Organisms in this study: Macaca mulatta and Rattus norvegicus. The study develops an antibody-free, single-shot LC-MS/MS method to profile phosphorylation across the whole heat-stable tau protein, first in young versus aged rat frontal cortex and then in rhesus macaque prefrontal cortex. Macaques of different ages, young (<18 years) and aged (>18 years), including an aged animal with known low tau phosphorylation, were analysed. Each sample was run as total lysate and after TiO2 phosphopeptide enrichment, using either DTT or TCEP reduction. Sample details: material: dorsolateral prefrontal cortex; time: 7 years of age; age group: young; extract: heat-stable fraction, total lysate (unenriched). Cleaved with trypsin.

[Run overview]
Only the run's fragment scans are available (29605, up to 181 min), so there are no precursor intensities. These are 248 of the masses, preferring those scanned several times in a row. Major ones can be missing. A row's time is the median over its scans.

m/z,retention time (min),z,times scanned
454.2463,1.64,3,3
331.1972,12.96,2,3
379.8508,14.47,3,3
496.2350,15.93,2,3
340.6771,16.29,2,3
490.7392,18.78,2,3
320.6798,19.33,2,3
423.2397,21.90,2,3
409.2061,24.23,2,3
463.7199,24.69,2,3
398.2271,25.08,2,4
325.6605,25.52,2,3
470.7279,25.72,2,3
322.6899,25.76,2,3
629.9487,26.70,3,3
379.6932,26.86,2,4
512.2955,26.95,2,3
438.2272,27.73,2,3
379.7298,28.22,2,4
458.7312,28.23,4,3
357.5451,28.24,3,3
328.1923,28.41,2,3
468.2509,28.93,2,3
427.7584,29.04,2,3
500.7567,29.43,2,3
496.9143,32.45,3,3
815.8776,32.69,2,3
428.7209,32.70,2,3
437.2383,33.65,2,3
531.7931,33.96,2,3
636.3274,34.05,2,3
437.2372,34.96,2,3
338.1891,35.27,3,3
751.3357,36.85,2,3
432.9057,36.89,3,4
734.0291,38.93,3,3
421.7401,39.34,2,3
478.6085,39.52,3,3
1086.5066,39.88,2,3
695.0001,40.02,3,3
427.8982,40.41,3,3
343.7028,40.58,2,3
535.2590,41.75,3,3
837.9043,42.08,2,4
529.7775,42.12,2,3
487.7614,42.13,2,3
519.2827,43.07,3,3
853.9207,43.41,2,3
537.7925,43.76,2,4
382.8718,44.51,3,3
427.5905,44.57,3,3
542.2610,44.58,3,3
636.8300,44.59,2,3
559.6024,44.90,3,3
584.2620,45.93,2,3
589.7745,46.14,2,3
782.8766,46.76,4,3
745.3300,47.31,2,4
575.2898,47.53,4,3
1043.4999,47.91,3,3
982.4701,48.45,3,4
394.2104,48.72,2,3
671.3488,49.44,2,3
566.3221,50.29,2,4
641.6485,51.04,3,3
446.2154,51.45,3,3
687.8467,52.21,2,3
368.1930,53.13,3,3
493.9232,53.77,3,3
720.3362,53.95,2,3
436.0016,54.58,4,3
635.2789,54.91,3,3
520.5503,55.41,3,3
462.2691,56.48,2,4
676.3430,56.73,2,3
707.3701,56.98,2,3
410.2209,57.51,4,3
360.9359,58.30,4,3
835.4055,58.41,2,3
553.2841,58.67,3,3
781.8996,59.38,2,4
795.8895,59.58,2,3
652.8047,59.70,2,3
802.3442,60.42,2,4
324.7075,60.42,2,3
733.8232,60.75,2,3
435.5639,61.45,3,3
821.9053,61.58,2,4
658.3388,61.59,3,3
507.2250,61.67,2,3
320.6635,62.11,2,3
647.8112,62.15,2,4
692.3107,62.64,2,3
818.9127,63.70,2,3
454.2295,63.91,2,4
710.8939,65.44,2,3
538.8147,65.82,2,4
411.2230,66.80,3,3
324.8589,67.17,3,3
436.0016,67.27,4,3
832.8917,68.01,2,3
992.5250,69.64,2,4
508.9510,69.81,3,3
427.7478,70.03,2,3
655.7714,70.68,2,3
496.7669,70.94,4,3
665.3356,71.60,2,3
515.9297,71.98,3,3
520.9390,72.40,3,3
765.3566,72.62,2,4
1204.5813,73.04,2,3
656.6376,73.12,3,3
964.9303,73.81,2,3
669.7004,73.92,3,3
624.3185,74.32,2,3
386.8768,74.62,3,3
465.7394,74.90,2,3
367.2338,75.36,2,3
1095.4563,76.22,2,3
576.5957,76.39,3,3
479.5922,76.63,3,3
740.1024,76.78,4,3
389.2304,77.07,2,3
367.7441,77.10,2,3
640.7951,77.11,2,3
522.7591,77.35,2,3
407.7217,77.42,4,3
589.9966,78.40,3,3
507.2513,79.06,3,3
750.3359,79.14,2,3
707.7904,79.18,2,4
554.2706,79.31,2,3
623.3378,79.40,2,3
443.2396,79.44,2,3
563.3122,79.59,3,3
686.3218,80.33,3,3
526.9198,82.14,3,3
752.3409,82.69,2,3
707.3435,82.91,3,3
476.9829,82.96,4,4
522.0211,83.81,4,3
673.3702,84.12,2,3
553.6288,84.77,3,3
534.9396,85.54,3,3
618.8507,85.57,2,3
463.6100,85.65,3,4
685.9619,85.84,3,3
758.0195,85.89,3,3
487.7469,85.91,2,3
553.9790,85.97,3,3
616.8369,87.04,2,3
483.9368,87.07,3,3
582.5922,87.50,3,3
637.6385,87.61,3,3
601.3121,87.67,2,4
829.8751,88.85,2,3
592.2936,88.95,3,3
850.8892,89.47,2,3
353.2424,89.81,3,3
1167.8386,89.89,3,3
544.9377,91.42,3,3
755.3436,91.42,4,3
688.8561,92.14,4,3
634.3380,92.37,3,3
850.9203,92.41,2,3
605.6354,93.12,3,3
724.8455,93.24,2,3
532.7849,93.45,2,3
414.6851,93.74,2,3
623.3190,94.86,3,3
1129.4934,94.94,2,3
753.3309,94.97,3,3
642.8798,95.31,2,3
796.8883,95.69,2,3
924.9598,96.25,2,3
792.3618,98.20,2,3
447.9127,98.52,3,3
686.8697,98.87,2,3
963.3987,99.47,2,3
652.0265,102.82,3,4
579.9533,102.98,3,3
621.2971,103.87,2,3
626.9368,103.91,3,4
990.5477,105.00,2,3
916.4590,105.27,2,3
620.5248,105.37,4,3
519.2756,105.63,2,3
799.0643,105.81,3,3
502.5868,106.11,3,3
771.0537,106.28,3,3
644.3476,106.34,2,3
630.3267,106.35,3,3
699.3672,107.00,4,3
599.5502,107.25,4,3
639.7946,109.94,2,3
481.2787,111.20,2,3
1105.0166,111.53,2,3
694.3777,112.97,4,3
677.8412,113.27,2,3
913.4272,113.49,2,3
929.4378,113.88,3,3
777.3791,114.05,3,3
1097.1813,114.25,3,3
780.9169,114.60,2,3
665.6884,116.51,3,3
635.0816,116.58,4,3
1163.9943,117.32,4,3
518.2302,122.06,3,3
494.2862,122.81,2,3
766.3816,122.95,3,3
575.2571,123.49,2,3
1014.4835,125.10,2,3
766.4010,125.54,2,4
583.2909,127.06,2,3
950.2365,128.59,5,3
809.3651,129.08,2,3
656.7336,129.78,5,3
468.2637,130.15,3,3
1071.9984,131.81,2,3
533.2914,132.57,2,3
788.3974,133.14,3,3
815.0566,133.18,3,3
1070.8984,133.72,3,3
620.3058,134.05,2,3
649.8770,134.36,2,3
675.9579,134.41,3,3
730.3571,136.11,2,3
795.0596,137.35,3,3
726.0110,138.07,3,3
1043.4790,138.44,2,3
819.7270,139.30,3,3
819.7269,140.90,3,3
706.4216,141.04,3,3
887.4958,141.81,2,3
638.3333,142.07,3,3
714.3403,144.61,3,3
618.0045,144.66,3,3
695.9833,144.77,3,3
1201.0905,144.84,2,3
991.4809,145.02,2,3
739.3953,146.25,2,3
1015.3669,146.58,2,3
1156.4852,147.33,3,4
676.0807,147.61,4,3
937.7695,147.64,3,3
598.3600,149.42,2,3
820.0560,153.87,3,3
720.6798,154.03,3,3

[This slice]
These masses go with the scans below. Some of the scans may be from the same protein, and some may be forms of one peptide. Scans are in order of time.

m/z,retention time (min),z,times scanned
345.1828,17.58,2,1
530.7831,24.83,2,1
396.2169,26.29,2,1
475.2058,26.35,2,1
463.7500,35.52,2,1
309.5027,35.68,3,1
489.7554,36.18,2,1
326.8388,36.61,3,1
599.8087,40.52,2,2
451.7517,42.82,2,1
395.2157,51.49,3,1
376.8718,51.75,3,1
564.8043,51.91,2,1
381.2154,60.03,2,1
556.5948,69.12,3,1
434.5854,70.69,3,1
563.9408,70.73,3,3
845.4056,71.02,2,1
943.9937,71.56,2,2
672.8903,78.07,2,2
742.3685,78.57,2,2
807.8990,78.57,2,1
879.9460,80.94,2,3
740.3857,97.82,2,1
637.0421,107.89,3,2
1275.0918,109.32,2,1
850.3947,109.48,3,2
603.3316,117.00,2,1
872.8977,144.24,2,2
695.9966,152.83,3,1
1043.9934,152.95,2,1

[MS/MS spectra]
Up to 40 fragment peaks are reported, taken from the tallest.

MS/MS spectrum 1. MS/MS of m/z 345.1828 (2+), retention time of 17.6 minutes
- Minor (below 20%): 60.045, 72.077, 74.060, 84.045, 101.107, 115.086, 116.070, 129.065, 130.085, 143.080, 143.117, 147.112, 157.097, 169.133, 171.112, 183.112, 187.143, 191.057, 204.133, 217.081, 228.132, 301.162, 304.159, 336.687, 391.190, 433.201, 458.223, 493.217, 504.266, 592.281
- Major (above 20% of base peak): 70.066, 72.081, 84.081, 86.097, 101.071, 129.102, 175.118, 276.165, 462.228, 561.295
Interpretation: GAVADTR
Confidence in the match: favoured, 80%
Other contenders: none close
Source protein: Laminin subunit beta-2 (LAMB2, I0FRM8), if the peptide is right
Fragment matches:
72.081  imm(V)
74.060  imm(T)
101.071  a2
129.065  b2
143.117  int AV-CO
171.112  int AV
175.118  y1
217.081  int DT
228.132  b3
276.165  y2
391.190  y3
462.228  y4
561.295  y5

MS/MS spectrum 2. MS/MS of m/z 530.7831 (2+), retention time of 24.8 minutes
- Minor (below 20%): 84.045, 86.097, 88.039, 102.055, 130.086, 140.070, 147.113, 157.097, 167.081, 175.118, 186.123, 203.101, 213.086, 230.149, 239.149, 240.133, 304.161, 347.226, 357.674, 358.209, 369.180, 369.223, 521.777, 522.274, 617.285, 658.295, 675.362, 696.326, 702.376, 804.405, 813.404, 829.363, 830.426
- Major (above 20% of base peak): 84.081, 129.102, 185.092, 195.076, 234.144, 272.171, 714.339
Interpretation: QKEEQALSK
Confidence in the match: secure, 98%
Other contenders: none close
Source protein: Ankyrin 2 (ANK2, F7H4E8)
Fragment matches:
84.045  imm(E-H2O)
84.081  imm(K-NH3)
86.097  imm(L/I)
102.055  imm(E)
129.102  y1-H2O
130.086  y1-NH3
147.113  y1
234.144  y2
239.149  b2-H2O
240.133  b2-NH3
347.226  y3
357.674  b6 2+
358.209  a3
369.180  b3-NH3
521.777  prec-H2O 2+
522.274  prec-NH3 2+
675.362  y6
696.326  b6-H2O
714.339  b6
804.405  y7

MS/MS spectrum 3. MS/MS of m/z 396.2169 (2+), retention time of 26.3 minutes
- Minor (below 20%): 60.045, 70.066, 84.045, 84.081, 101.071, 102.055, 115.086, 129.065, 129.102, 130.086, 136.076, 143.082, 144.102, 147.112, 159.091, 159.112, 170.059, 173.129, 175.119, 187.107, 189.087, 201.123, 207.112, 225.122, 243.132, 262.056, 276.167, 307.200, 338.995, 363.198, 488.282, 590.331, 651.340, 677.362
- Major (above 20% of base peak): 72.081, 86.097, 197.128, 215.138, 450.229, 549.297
Interpretation: EIVSSTR
Confidence in the match: secure, 99%
Other contenders: none close
Source protein: Early endosome antigen 1 (EEA1, A0A5F7ZEM7)
Fragment matches:
60.045  imm(S)
72.081  imm(V)
84.045  imm(E-H2O)
86.097  imm(L/I)
102.055  a1
159.112  int VS-CO
175.119  y1
187.107  int VS
189.087  int ST
215.138  a2
225.122  b2-H2O
243.132  b2
276.167  y2
363.198  y3
450.229  y4
549.297  y5

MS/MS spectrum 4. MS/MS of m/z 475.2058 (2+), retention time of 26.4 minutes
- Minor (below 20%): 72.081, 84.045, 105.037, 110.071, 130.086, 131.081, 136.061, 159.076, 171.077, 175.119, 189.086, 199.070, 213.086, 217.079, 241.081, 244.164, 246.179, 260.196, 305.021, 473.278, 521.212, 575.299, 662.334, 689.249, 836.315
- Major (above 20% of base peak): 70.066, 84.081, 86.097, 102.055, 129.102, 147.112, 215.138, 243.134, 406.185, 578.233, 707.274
Interpretation: LEEGDGCAR
Confidence in the match: secure, 99%
Other contenders: none close
Source protein: Alpha-adducin (ADD1, A0A1D5R5T2)
Fragment matches:
84.045  imm(E-H2O)
86.097  imm(L/I)
102.055  imm(E)
175.119  y1
215.138  a2
243.134  b2
406.185  y4
521.212  y5
578.233  y6
707.274  y7
836.315  y8

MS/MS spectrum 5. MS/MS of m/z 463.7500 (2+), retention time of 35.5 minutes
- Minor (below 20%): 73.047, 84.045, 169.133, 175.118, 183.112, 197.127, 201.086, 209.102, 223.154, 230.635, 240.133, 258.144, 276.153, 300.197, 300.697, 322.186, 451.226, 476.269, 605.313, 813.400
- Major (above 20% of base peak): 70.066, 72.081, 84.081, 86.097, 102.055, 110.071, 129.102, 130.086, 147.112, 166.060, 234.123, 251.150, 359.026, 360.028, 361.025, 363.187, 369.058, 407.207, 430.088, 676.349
Interpretation: IHAELSEK
Confidence in the match: secure, 99%
Other contenders: none close
Source protein: Early endosome antigen 1 (EEA1, A0A5F7ZEM7)
Fragment matches:
84.045  imm(E-H2O)
84.081  imm(K-NH3)
86.097  imm(L/I)
102.055  imm(E)
110.071  imm(H)
129.102  y1-H2O
130.086  y1-NH3
147.112  y1
201.086  int AE
209.102  int HA
223.154  a2
251.150  b2
258.144  y2-H2O
276.153  y2
322.186  b3
363.187  y3
407.207  y7 2+
451.226  b4
476.269  y4
605.313  y5
676.349  y6
813.400  y7

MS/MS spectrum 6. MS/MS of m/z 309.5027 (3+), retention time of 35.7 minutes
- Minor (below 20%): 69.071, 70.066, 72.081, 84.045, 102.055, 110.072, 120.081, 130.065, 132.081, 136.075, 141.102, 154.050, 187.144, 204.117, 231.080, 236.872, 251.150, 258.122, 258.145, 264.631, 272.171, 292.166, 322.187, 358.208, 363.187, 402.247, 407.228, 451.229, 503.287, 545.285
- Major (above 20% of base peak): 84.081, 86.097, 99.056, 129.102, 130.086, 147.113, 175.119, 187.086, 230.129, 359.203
The same neutral mass as scan 5, at another charge and at about the same time. Shared peaks include scan 5's b2, b3, b4, y1 and y3.
Interpretation: IHAELSEK
Confidence in the match: probable, 95%
Other contenders: none close
Source protein: Early endosome antigen 1 (EEA1, A0A5F7ZEM7)
Fragment matches:
84.045  imm(E-H2O)
84.081  imm(K-NH3)
86.097  imm(L/I)
102.055  imm(E)
110.072  imm(H)
129.102  y1-H2O
130.086  y1-NH3
147.113  y1
230.129  y4-NH3 2+
251.150  b2
258.145  y2-H2O
322.187  b3
363.187  y3
451.229  b4

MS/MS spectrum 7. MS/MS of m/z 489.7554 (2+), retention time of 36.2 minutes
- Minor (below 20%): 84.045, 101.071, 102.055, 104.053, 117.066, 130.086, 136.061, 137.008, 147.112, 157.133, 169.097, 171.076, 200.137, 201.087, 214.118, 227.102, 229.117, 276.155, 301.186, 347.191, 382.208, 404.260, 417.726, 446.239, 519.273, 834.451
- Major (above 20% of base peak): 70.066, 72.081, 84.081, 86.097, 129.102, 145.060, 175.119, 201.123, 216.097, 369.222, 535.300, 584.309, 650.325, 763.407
Interpretation: SGAIDMTKR
Confidence in the match: secure, 99%
Other contenders: none close
Source protein: Ankyrin 2 (ANK2, F7H4E8)
Fragment matches:
84.081  imm(K-NH3)
86.097  imm(L/I)
104.053  imm(M)
117.066  a2
145.060  b2
175.119  y1
201.123  int ID-CO
216.097  b3
229.117  int ID
382.208  y6 2+
404.260  y3
417.726  y7 2+
446.239  y8 2+
535.300  y4
650.325  y5
763.407  y6
834.451  y7

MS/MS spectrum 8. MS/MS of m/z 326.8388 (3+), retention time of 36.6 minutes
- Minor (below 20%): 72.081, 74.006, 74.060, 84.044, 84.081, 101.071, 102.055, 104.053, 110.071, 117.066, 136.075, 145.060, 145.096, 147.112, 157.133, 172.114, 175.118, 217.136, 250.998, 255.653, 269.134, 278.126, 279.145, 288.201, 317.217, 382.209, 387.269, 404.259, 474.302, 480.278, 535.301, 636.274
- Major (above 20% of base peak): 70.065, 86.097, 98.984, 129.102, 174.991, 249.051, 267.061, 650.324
The same neutral mass as scan 7, at another charge and at about the same time. The peaks in common include that scan's b2, y1, y3, y4, y5 and y6 2+.
Interpretation: SGAIDMTKR
Confidence in the match: secure, 99%
Other contenders: none close
Source protein: Ankyrin 2 (ANK2, F7H4E8)
Fragment matches:
74.060  imm(T)
84.081  imm(K-NH3)
86.097  imm(L/I)
104.053  imm(M)
117.066  a2
145.060  b2
175.118  y1
382.209  y6 2+
404.259  y3
535.301  y4
650.324  y5

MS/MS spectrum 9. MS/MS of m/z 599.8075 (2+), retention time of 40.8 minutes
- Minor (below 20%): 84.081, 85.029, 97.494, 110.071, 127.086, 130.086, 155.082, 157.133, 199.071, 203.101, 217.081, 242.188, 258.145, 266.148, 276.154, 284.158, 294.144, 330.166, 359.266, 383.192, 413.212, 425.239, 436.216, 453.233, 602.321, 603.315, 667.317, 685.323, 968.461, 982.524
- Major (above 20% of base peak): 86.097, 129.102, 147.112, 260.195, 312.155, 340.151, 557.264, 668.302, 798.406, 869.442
Interpretation: ESLALQGSHEK
Confidence in the match: secure, 99%
Other contenders: none close
Source protein: Ankyrin 2 (ANK2, F7H4E8)
Fragment matches:
84.081  imm(K-NH3)
86.097  imm(L/I)
110.071  imm(H)
129.102  y1-H2O
130.086  y1-NH3
147.112  y1
199.071  b2-H2O
217.081  b2
258.145  y2-H2O
276.154  y2
312.155  b3-H2O
330.166  b3
383.192  b4-H2O
413.212  y3
557.264  y5
667.317  y6-H2O
668.302  y6-NH3
685.323  y6
798.406  y7
869.442  y8
982.524  y9

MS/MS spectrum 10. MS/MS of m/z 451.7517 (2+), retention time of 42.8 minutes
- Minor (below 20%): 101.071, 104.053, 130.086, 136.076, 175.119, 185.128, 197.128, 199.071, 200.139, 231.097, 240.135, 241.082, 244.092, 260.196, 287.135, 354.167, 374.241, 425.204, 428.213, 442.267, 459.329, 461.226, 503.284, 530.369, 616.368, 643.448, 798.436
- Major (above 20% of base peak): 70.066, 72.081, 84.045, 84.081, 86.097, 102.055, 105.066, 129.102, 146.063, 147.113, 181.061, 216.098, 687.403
Interpretation: SQALENIK
Confidence in the match: secure, 98%
Other contenders: none close
Source protein: Early endosome antigen 1 (EEA1, A0A5F7ZEM7)
Fragment matches:
84.045  imm(E-H2O)
84.081  imm(K-NH3)
86.097  imm(L/I)
101.071  imm(Q)
102.055  imm(E)
129.102  y1-H2O
130.086  y1-NH3
147.113  y1
199.071  b2-NH3
216.098  b2
260.196  y2
287.135  b3
374.241  y3
428.213  int ALEN
503.284  y4
616.368  y5
687.403  y6
798.436  y7-NH3

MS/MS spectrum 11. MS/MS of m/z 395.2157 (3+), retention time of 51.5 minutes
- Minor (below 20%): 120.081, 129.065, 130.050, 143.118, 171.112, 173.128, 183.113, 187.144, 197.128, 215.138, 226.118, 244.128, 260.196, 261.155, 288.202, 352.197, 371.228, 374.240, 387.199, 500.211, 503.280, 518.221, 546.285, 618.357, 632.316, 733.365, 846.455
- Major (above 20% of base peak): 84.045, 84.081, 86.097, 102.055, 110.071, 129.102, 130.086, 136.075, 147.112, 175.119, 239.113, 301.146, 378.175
Interpretation: VTHLTEELNK
Confidence in the match: secure, 99%
Other contenders: none close
Source protein: Early endosome antigen 1 (EEA1, A0A5F7ZEM7)
Fragment matches:
84.045  imm(E-H2O)
84.081  imm(K-NH3)
86.097  imm(L/I)
102.055  imm(E)
110.071  imm(H)
129.102  y1-H2O
130.086  y1-NH3
147.112  y1
173.128  a2
183.113  b2-H2O
244.128  y2-NH3
261.155  y2
352.197  int THL
374.240  y3
503.280  y4
632.316  y5
733.365  y6
846.455  y7

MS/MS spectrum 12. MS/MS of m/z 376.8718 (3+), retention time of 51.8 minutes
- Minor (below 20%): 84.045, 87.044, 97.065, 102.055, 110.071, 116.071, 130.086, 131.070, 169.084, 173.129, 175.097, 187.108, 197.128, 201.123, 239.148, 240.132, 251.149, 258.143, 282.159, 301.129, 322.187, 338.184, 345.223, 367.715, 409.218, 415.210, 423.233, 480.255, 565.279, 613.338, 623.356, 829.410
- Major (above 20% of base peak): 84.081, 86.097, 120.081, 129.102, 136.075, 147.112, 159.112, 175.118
Interpretation: LSVSETSLHR
Confidence in the match: probable, 90%
Other contenders: none close
Source protein: Early endosome antigen 1 (EEA1, A0A5F7ZEM7)
Fragment matches:
84.045  imm(E-H2O)
86.097  imm(L/I)
102.055  imm(E)
110.071  imm(H)
173.129  a2
175.118  y1
201.123  b2
338.184  int SLH
415.210  y7 2+
613.338  y5
829.410  y7

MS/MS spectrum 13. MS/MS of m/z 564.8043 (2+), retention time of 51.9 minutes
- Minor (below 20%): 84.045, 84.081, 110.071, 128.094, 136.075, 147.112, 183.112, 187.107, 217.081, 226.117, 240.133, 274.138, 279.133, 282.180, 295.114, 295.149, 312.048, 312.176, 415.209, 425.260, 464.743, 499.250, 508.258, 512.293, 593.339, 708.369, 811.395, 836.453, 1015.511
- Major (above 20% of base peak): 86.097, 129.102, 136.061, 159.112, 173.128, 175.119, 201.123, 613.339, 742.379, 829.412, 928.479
Same neutral mass as scan 12, in a different charge state and at about the same time. Recurring here: that scan's b2, y1, y5, y7 and y7 2+.
Interpretation: LSVSETSLHR
Confidence in the match: secure, 99%
Other contenders: none close
Source protein: Early endosome antigen 1 (EEA1, A0A5F7ZEM7)
Fragment matches:
84.045  imm(E-H2O)
86.097  imm(L/I)
110.071  imm(H)
159.112  int SV-CO
173.128  a2
175.119  y1
183.112  b2-H2O
187.107  int SV
201.123  b2
217.081  int SE
274.138  int SVS
282.180  b3-H2O
295.149  y2-NH3
312.176  y2
415.209  y7 2+
425.260  y3
464.743  y8 2+
499.250  y9-H2O 2+
508.258  y9 2+
512.293  y4
613.339  y5
742.379  y6
811.395  y7-H2O
829.412  y7
928.479  y8
1015.511  y9

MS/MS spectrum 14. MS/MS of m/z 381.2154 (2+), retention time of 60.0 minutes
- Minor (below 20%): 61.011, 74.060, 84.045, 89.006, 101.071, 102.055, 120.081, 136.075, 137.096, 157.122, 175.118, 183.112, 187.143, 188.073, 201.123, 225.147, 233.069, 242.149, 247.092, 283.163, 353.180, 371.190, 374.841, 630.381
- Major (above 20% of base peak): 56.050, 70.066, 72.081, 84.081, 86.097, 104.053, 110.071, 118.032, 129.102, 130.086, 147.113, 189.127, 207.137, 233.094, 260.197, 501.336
Interpretation: MEIGAIK
Confidence in the match: secure, 98%
Other contenders: none close
Source protein: Nucleic acid binding protein (A0ABK0L265, Rattus norvegicus)
Fragment matches:
84.045  imm(E-H2O)
84.081  imm(K-NH3)
86.097  imm(L/I)
102.055  imm(E)
104.053  imm(M)
129.102  y1-H2O
130.086  y1-NH3
147.113  y1
233.094  a2
242.149  int IGA
260.197  y2
371.190  int EIGA
501.336  y5
630.381  y6

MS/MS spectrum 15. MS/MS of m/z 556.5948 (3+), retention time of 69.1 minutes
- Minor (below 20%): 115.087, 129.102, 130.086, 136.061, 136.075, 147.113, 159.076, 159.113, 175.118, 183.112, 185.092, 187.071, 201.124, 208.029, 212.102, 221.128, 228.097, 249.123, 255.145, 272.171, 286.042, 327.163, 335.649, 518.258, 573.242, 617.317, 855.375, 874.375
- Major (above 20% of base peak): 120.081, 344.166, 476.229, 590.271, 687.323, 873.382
Interpretation: ASSVTTFTGEPNTCPR
Confidence in the match: probable, 90%
Other contenders: none close
Source protein: Cysteine-rich protein 2 (CRIP2, H9FQ52)
Fragment matches:
120.081  imm(F)
159.076  b2
175.118  y1
183.112  int VT-H2O
187.071  int GE
201.124  int VT
212.102  int PN
221.128  int TF-CO
228.097  b3-H2O
249.123  int TF
255.145  y2-NH3
272.171  y2
327.163  b4-H2O
335.649  y6-NH3 2+
344.166  y6 2+
476.229  y4
573.242  y5-NH3
590.271  y5
687.323  y6
855.375  y8-H2O
873.382  y8

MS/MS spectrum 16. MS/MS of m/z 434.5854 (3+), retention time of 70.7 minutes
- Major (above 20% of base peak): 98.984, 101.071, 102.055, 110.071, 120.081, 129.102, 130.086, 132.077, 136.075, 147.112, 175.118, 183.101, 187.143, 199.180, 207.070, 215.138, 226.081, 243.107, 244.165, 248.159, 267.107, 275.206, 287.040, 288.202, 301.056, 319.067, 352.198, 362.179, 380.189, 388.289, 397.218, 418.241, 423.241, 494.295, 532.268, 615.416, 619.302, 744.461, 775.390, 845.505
Interpretation: NQTLTENLLKK
Confidence in the match: secure, 99%
Other contenders: none close
Source protein: Early endosome antigen 1 (EEA1, A0A5F7ZEM7)
Fragment matches:
101.071  imm(Q)
102.055  imm(E)
129.102  y1-H2O
130.086  y1-NH3
147.112  y1
226.081  b2-NH3
243.107  b2
275.206  y2
388.289  y3
615.416  y5
744.461  y6
845.505  y7

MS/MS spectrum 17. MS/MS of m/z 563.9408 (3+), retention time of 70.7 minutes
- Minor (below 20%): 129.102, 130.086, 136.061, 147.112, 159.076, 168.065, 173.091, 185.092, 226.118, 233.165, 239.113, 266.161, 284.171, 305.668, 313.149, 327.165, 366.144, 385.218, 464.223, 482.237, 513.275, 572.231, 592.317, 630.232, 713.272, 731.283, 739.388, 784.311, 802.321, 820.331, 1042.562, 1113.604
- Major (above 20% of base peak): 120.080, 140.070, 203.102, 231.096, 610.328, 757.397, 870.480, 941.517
Interpretation: TEGDSSATALFPQTHK
Confidence in the match: secure, 99%
Other contenders: none close
Source protein: Ankyrin 2 (ANK2, F7H4E8)
Fragment matches:
120.080  imm(F)
129.102  y1-H2O
130.086  y1-NH3
147.112  y1
159.076  int SA
173.091  int AT
203.102  a2
226.118  int PQ
231.096  b2
239.113  int TH
266.161  y2-H2O
284.171  y2
305.668  y5 2+
327.165  int PQT
385.218  y3
464.223  int PQTH
513.275  y4
592.317  y5-H2O
610.328  y5
630.232  b7-H2O
731.283  b8-H2O
739.388  y6-H2O
757.397  y6
802.321  b9-H2O
820.331  b9
870.480  y7
941.517  y8
1042.562  y9
1113.604  y10

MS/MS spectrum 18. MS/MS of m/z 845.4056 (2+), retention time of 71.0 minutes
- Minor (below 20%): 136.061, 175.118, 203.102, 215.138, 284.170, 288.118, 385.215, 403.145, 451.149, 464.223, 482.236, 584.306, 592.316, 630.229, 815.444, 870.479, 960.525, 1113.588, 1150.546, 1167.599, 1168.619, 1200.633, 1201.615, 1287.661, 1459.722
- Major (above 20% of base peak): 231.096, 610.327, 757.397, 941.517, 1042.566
The same neutral mass as scan 17, in a different charge state and at about the same time. Shared peaks include scan 17's b2, y2, y3, y5, y6, y7, y8 and y9.
Interpretation: TEGDSSATALFPQTHK
Confidence in the match: secure, 99%
Other contenders: none close
Source protein: Ankyrin 2 (ANK2, F7H4E8)
Fragment matches:
203.102  a2
231.096  b2
284.170  y2
288.118  b3
385.215  y3
403.145  b4
464.223  int PQTH
592.316  y5-H2O
610.327  y5
630.229  b7-H2O
757.397  y6
870.479  y7
941.517  y8
1042.566  y9
1200.633  y11
1287.661  y12
1459.722  y14

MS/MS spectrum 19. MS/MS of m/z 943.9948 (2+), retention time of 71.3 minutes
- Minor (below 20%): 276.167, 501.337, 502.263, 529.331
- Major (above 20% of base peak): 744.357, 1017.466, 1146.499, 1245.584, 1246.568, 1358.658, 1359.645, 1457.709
Interpretation: KTSLVIVESADNQPETR
Confidence in the match: secure, 99%
Other contenders: none close
Source protein: Ankyrin 2 (ANK2, F7H4E8)
Fragment matches:
276.167  y2
501.337  a5
502.263  y4
529.331  b5
744.357  y6
1017.466  y9
1146.499  y10
1245.584  y11
1358.658  y12
1457.709  y13

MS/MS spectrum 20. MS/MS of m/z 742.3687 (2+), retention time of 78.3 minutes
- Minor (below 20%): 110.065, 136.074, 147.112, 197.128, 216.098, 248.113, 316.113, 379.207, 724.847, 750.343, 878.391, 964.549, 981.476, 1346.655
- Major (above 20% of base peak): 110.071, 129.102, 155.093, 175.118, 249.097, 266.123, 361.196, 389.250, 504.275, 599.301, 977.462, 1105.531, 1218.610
Interpretation: HQLQVQMDDTLR
Confidence in the match: secure, 99%
Other contenders: none close
Source protein: Early endosome antigen 1 (EEA1, A0A5F7ZEM7)
Fragment matches:
110.071  imm(H)
175.118  y1
248.113  b2-H2O
249.097  b2-NH3
266.123  b2
361.196  b3-H2O
379.207  b3
389.250  y3
504.275  y4
750.343  y6
878.391  y7
977.462  y8
1105.531  y9
1218.610  y10
1346.655  y11

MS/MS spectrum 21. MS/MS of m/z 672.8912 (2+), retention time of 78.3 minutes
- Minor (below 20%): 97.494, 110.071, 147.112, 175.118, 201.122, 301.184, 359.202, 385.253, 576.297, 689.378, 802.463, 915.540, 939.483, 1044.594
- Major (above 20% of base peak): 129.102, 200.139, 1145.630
Interpretation: AKTELLLSAEAAK
Confidence in the match: secure, 99%
Other contenders: none close
Source protein: Early endosome antigen 1 (EEA1, A0A5F7ZEM7)
Fragment matches:
129.102  y1-H2O
147.112  y1
200.139  b2
201.122  y2-NH3
301.184  b3
576.297  y6
689.378  y7
802.463  y8
915.540  y9
1044.594  y10
1145.630  y11

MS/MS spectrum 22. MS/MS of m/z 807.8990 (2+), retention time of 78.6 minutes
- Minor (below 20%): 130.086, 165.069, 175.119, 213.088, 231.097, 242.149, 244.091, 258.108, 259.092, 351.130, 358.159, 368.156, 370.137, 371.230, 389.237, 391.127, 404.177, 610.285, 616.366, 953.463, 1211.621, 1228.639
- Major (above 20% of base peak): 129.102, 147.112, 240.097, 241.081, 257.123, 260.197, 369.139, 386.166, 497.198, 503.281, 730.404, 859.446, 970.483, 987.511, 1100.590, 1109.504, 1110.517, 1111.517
Interpretation: EEQQLQENINELK
Confidence in the match: secure, 99%
Other contenders: none close
Source protein: Early endosome antigen 1 (EEA1, A0A5F7ZEM7)
Fragment matches:
129.102  y1-H2O
130.086  y1-NH3
147.112  y1
231.097  a2
240.097  int EQ-H2O
241.081  b2-H2O
242.149  int QL
244.091  int EN
257.123  int QQ
258.108  int EQ
259.092  b2
260.197  y2
368.156  int EQQ-H2O
369.139  b3-H2O
371.230  y3-H2O
386.166  int EQQ
389.237  y3
497.198  b4-H2O
503.281  y4
610.285  b5-H2O
616.366  y5
730.404  y6
859.446  y7
970.483  y8-NH3
987.511  y8
1100.590  y9
1211.621  y10-NH3
1228.639  y10

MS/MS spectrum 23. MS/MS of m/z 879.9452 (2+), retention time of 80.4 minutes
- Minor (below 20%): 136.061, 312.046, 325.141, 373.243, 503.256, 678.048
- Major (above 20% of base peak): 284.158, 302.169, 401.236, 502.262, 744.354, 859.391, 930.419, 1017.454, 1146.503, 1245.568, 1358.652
Relative to scan 19, this peptide measures about 128.10 Da lighter. The peaks in common include scan 19's y4, y6, y9, y10, y11 and y12. Shifted by that mass: scan 19's b5 to 401.236 (b4 here).
Interpretation: TSLVIVESADNQPETR
Confidence in the match: secure, 99%
Other contenders: none close
Source protein: Ankyrin 2 (ANK2, F7H4E8)
Fragment matches:
284.158  b3-H2O
302.169  b3
373.243  a4
401.236  b4
502.262  y4
744.354  y6
859.391  y7
930.419  y8
1017.454  y9
1146.503  y10
1245.568  y11
1358.652  y12

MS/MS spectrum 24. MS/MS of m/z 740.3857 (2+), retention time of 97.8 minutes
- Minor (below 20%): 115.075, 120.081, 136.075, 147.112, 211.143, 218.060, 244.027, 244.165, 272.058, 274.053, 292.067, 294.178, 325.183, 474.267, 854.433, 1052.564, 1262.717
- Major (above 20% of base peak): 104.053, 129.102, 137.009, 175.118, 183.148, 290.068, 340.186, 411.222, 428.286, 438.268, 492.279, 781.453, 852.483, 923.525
Interpretation: GC[+57.0215]PLEAAPLPAEVR
Confidence in the match: secure, 99%
Other contenders: none close
Source protein: Disco-interacting protein 2 homolog A isoform a (DIP2A, H9ERS8)
Fragment matches:
175.118  y1
218.060  b2
340.186  int PLE
411.222  int PLEA
474.267  y4
781.453  y7
852.483  y8
923.525  y9
1052.564  y10
1262.717  y12

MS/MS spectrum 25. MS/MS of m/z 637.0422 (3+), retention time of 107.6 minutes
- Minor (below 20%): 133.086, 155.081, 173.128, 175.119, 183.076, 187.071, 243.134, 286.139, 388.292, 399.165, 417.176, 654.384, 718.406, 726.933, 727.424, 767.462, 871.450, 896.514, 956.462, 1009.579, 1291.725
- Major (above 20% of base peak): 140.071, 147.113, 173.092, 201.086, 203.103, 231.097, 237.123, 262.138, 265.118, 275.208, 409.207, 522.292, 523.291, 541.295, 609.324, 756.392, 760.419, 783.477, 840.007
Interpretation: TELLQRPGIEDVAVLKK
Confidence in the match: probable, 90%
Other contenders: none close
Source protein: Early endosome antigen 1 (EEA1, A0A5F7ZEM7)
Fragment matches:
147.113  y1
203.103  a2
231.097  b2
275.208  y2
286.139  int DVA
388.292  y3
654.384  y12-NH3 2+
726.933  y13 2+
783.477  y14 2+
840.007  y15 2+

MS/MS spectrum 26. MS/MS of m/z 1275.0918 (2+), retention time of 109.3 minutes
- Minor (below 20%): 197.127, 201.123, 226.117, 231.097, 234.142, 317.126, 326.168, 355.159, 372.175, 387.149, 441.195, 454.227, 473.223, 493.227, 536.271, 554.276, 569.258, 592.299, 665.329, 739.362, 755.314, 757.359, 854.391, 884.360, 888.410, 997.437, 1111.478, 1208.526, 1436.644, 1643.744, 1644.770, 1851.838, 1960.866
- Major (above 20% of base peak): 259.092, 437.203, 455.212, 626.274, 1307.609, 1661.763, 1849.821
Interpretation: EEITVQGMPQEPVNIEEGDGYSK
Confidence in the match: secure, 99%
Other contenders: none close
Source protein: Ankyrin 2 (ANK2, F7H4E8)
Fragment matches:
197.127  int PV
201.123  int TV
226.117  int PQ
231.097  a2
234.142  y2
259.092  b2
317.126  int QGM
326.168  int EPV
355.159  int PQE
372.175  b3
437.203  y4-NH3
454.227  y4
455.212  b4-H2O
473.223  b4
554.276  b5-H2O
569.258  y5
626.274  y6
739.362  b7-H2O
755.314  y7
757.359  b7
884.360  y8
888.410  b8
997.437  y9
1111.478  y10
1307.609  y12
1436.644  y13
1643.744  y15-H2O
1661.763  y15
1849.821  y17
1960.866  y18-NH3

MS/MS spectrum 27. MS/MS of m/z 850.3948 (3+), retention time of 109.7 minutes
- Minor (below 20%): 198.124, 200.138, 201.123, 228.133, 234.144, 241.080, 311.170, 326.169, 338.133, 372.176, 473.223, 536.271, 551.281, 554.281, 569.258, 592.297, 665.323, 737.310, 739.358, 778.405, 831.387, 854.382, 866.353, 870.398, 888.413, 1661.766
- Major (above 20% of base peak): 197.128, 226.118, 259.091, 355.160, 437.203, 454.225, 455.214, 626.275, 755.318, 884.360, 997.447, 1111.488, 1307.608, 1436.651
Same neutral mass as scan 26, in a different charge state and at about the same time. The peaks in common include scan 26's y6, y7, y8, y9, y10, y12, y13 and y15.
Interpretation: EEITVQGMPQEPVNIEEGDGYSK
Confidence in the match: secure, 99%
Other contenders: none close
Source protein: Ankyrin 2 (ANK2, F7H4E8)
Fragment matches:
197.128  int PV
198.124  int PQ-CO
200.138  int VQ-CO
201.123  int TV
226.118  int PQ
228.133  int VQ
234.144  y2
241.080  b2-H2O
259.091  b2
311.170  int PVN
326.169  int EPV
355.160  int PQE
372.176  b3
437.203  y4-NH3
454.225  y4
455.214  b4-H2O
473.223  b4
551.281  int PQEPV
554.281  b5-H2O
569.258  y5
626.275  y6
665.323  int PQEPVN
737.310  y7-H2O
739.358  b7-H2O
755.318  y7
831.387  y15 2+
866.353  y8-H2O
870.398  b8-H2O
884.360  y8
888.413  b8
997.447  y9
1111.488  y10
1307.608  y12
1436.651  y13
1661.766  y15

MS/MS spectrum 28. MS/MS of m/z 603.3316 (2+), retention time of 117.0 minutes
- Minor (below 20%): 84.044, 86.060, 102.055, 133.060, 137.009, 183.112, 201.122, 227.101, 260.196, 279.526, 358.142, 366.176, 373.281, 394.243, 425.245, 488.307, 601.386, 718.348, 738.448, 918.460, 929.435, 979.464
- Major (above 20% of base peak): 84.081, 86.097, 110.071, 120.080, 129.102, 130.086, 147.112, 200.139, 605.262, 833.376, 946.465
Interpretation: [-17.0265]-QLDQHLDLLK
Confidence in the match: favoured, 70%
Other contenders: [-17.0265]-QLDQHLDILK [outside chance, 25%]
The I/L forms fit the peaks equally well.
Source protein: Laminin subunit beta-2 (LAMB2, I0FRM8)
Fragment matches under the best match:
84.044  a1
84.081  imm(K-NH3)
86.097  imm(L/I)
110.071  imm(H)
129.102  y1-H2O
130.086  y1-NH3
147.112  y1
260.196  y2
366.176  int HLD
373.281  y3
425.245  y7-NH3 2+
488.307  y4
601.386  y5
605.262  b5
718.348  b6
738.448  y6
833.376  b7
918.460  a8
929.435  b8-NH3
946.465  b8

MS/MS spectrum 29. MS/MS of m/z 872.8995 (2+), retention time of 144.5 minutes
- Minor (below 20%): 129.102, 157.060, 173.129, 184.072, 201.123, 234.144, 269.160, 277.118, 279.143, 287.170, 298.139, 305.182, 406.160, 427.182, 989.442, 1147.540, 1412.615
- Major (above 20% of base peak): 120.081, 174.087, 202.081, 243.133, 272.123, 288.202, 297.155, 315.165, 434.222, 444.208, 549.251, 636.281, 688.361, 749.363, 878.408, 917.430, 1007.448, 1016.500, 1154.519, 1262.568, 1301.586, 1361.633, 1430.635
Interpretation: NSIEFFEEISDEASK
Confidence in the match: secure, 99%
Other contenders: none close
Source protein: Ankyrin 2 (ANK2, F7H4E8)
Fragment matches:
120.081  imm(F)
129.102  y1-H2O
173.129  int SI-CO
174.087  a2
184.072  b2-H2O
201.123  int SI
202.081  b2
234.144  y2
243.133  int IE
277.118  int EF
287.170  a3
297.155  b3-H2O
298.139  b3-NH3
305.182  y3
315.165  b3
406.160  int FEE
427.182  b4-NH3
434.222  y4
444.208  b4
549.251  y5
636.281  y6
749.363  y7
878.408  y8
989.442  y9-H2O
1007.448  y9
1154.519  y10
1301.586  y11
1412.615  y12-H2O
1430.635  y12

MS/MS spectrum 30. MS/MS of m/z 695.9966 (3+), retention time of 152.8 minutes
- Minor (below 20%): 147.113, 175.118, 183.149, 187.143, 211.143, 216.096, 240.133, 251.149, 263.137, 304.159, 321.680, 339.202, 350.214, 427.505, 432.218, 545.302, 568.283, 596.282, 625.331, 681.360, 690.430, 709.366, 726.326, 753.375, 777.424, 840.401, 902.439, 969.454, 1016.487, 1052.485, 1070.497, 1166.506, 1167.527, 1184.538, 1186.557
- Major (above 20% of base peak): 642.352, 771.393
Interpretation: MDIVHLMETNMEPLQER
Confidence in the match: secure, 99%
Other contenders: none close
Source protein: Ankyrin 2 (ANK2, F7H4E8)
Fragment matches:
175.118  y1
183.149  int PL-CO
211.143  int PL
216.096  int TN
251.149  int HL
304.159  y2
321.680  y5 2+
339.202  int PLQ
350.214  int IVH
432.218  y3
545.302  y4
596.282  b5
625.331  y5-NH3
642.352  y5
709.366  b6
753.375  y6-H2O
771.393  y6
840.401  b7
902.439  y7
969.454  b8
1016.487  y8
1052.485  b9-H2O
1070.497  b9
1184.538  b10

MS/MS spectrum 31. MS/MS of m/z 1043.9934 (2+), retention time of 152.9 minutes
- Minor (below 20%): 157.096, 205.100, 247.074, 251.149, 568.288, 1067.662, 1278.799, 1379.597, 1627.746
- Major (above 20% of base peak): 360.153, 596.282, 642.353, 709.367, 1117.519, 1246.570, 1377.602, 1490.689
Interpretation: MDIVHLMETNMEPLQER isolated at M+1
Confidence in the match: secure, 99%
Other contenders: none close
Source protein: Ankyrin 2 (ANK2, F7H4E8)
Fragment matches:
247.074  b2
251.149  int HL
360.153  b3
568.288  a5
596.282  b5
642.353  y5
709.367  b6
1117.519  y9
1246.570  y10
1377.602  y11
1490.689  y12
1627.746  y13

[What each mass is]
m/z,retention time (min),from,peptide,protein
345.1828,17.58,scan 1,GAVADTR (uncertain),"LAMB2, if the peptide is right"
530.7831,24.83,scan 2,QKEEQALSK,ANK2
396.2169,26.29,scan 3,EIVSSTR,EEA1
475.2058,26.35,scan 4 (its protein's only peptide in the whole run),LEEGDGCAR,ADD1 (rests on one peptide)
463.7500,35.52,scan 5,IHAELSEK,EEA1
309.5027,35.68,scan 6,IHAELSEK,EEA1
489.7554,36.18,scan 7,SGAIDMTKR,ANK2
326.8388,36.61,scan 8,SGAIDMTKR,ANK2
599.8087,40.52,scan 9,ESLALQGSHEK,ANK2
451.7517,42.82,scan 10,SQALENIK,EEA1
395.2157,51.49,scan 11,VTHLTEELNK,EEA1
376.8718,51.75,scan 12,LSVSETSLHR,EEA1
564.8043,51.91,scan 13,LSVSETSLHR,EEA1
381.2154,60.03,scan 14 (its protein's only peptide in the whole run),MEIGAIK,Nucleic acid binding protein (A0ABK0L265) (rests on one peptide)
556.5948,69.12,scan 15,ASSVTTFTGEPNTCPR,CRIP2
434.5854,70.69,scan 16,NQTLTENLLKK,EEA1
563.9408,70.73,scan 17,TEGDSSATALFPQTHK,ANK2
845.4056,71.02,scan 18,TEGDSSATALFPQTHK,ANK2
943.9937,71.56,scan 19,KTSLVIVESADNQPETR,ANK2
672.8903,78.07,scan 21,AKTELLLSAEAAK,EEA1
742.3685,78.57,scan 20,HQLQVQMDDTLR,EEA1
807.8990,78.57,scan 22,EEQQLQENINELK,EEA1
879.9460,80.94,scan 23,TSLVIVESADNQPETR,ANK2
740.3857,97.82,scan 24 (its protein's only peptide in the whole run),GC[+57.0215]PLEAAPLPAEVR,DIP2A (rests on one peptide)
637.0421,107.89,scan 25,TELLQRPGIEDVAVLKK,EEA1
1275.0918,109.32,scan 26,EEITVQGMPQEPVNIEEGDGYSK,ANK2
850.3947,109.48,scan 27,EEITVQGMPQEPVNIEEGDGYSK,ANK2
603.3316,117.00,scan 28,[-17.0265]-QLDQHLDLLK (I or L uncertain),LAMB2
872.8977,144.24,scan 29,NSIEFFEEISDEASK,ANK2
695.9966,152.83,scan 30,MDIVHLMETNMEPLQER,ANK2
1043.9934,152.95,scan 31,MDIVHLMETNMEPLQER isolated at M+1,ANK2

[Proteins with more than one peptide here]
- Scans 2, 7, 8, 9, 17, 18, 19, 23, 26, 27, 29, 30 and 31: 9 peptides of Ankyrin 2 (ANK2, F7H4E8). These scans cover residues 2806-2816, 3110-3118, 3469-3483, 3639-3655, 3689-3697, 3727-3742, 3839-3855 and 3943-3965 of its 4045 residues.
- Scans 3, 5, 6, 10, 11, 12, 13, 16, 20, 21, 22 and 25: 10 peptides of Early endosome antigen 1 (EEA1, A0A5F7ZEM7). These scans cover residues 235-244, 254-270, 346-356, 395-412, 688-700, 821-827, 834-841, 941-952 and 995-1007 of its 1453 residues.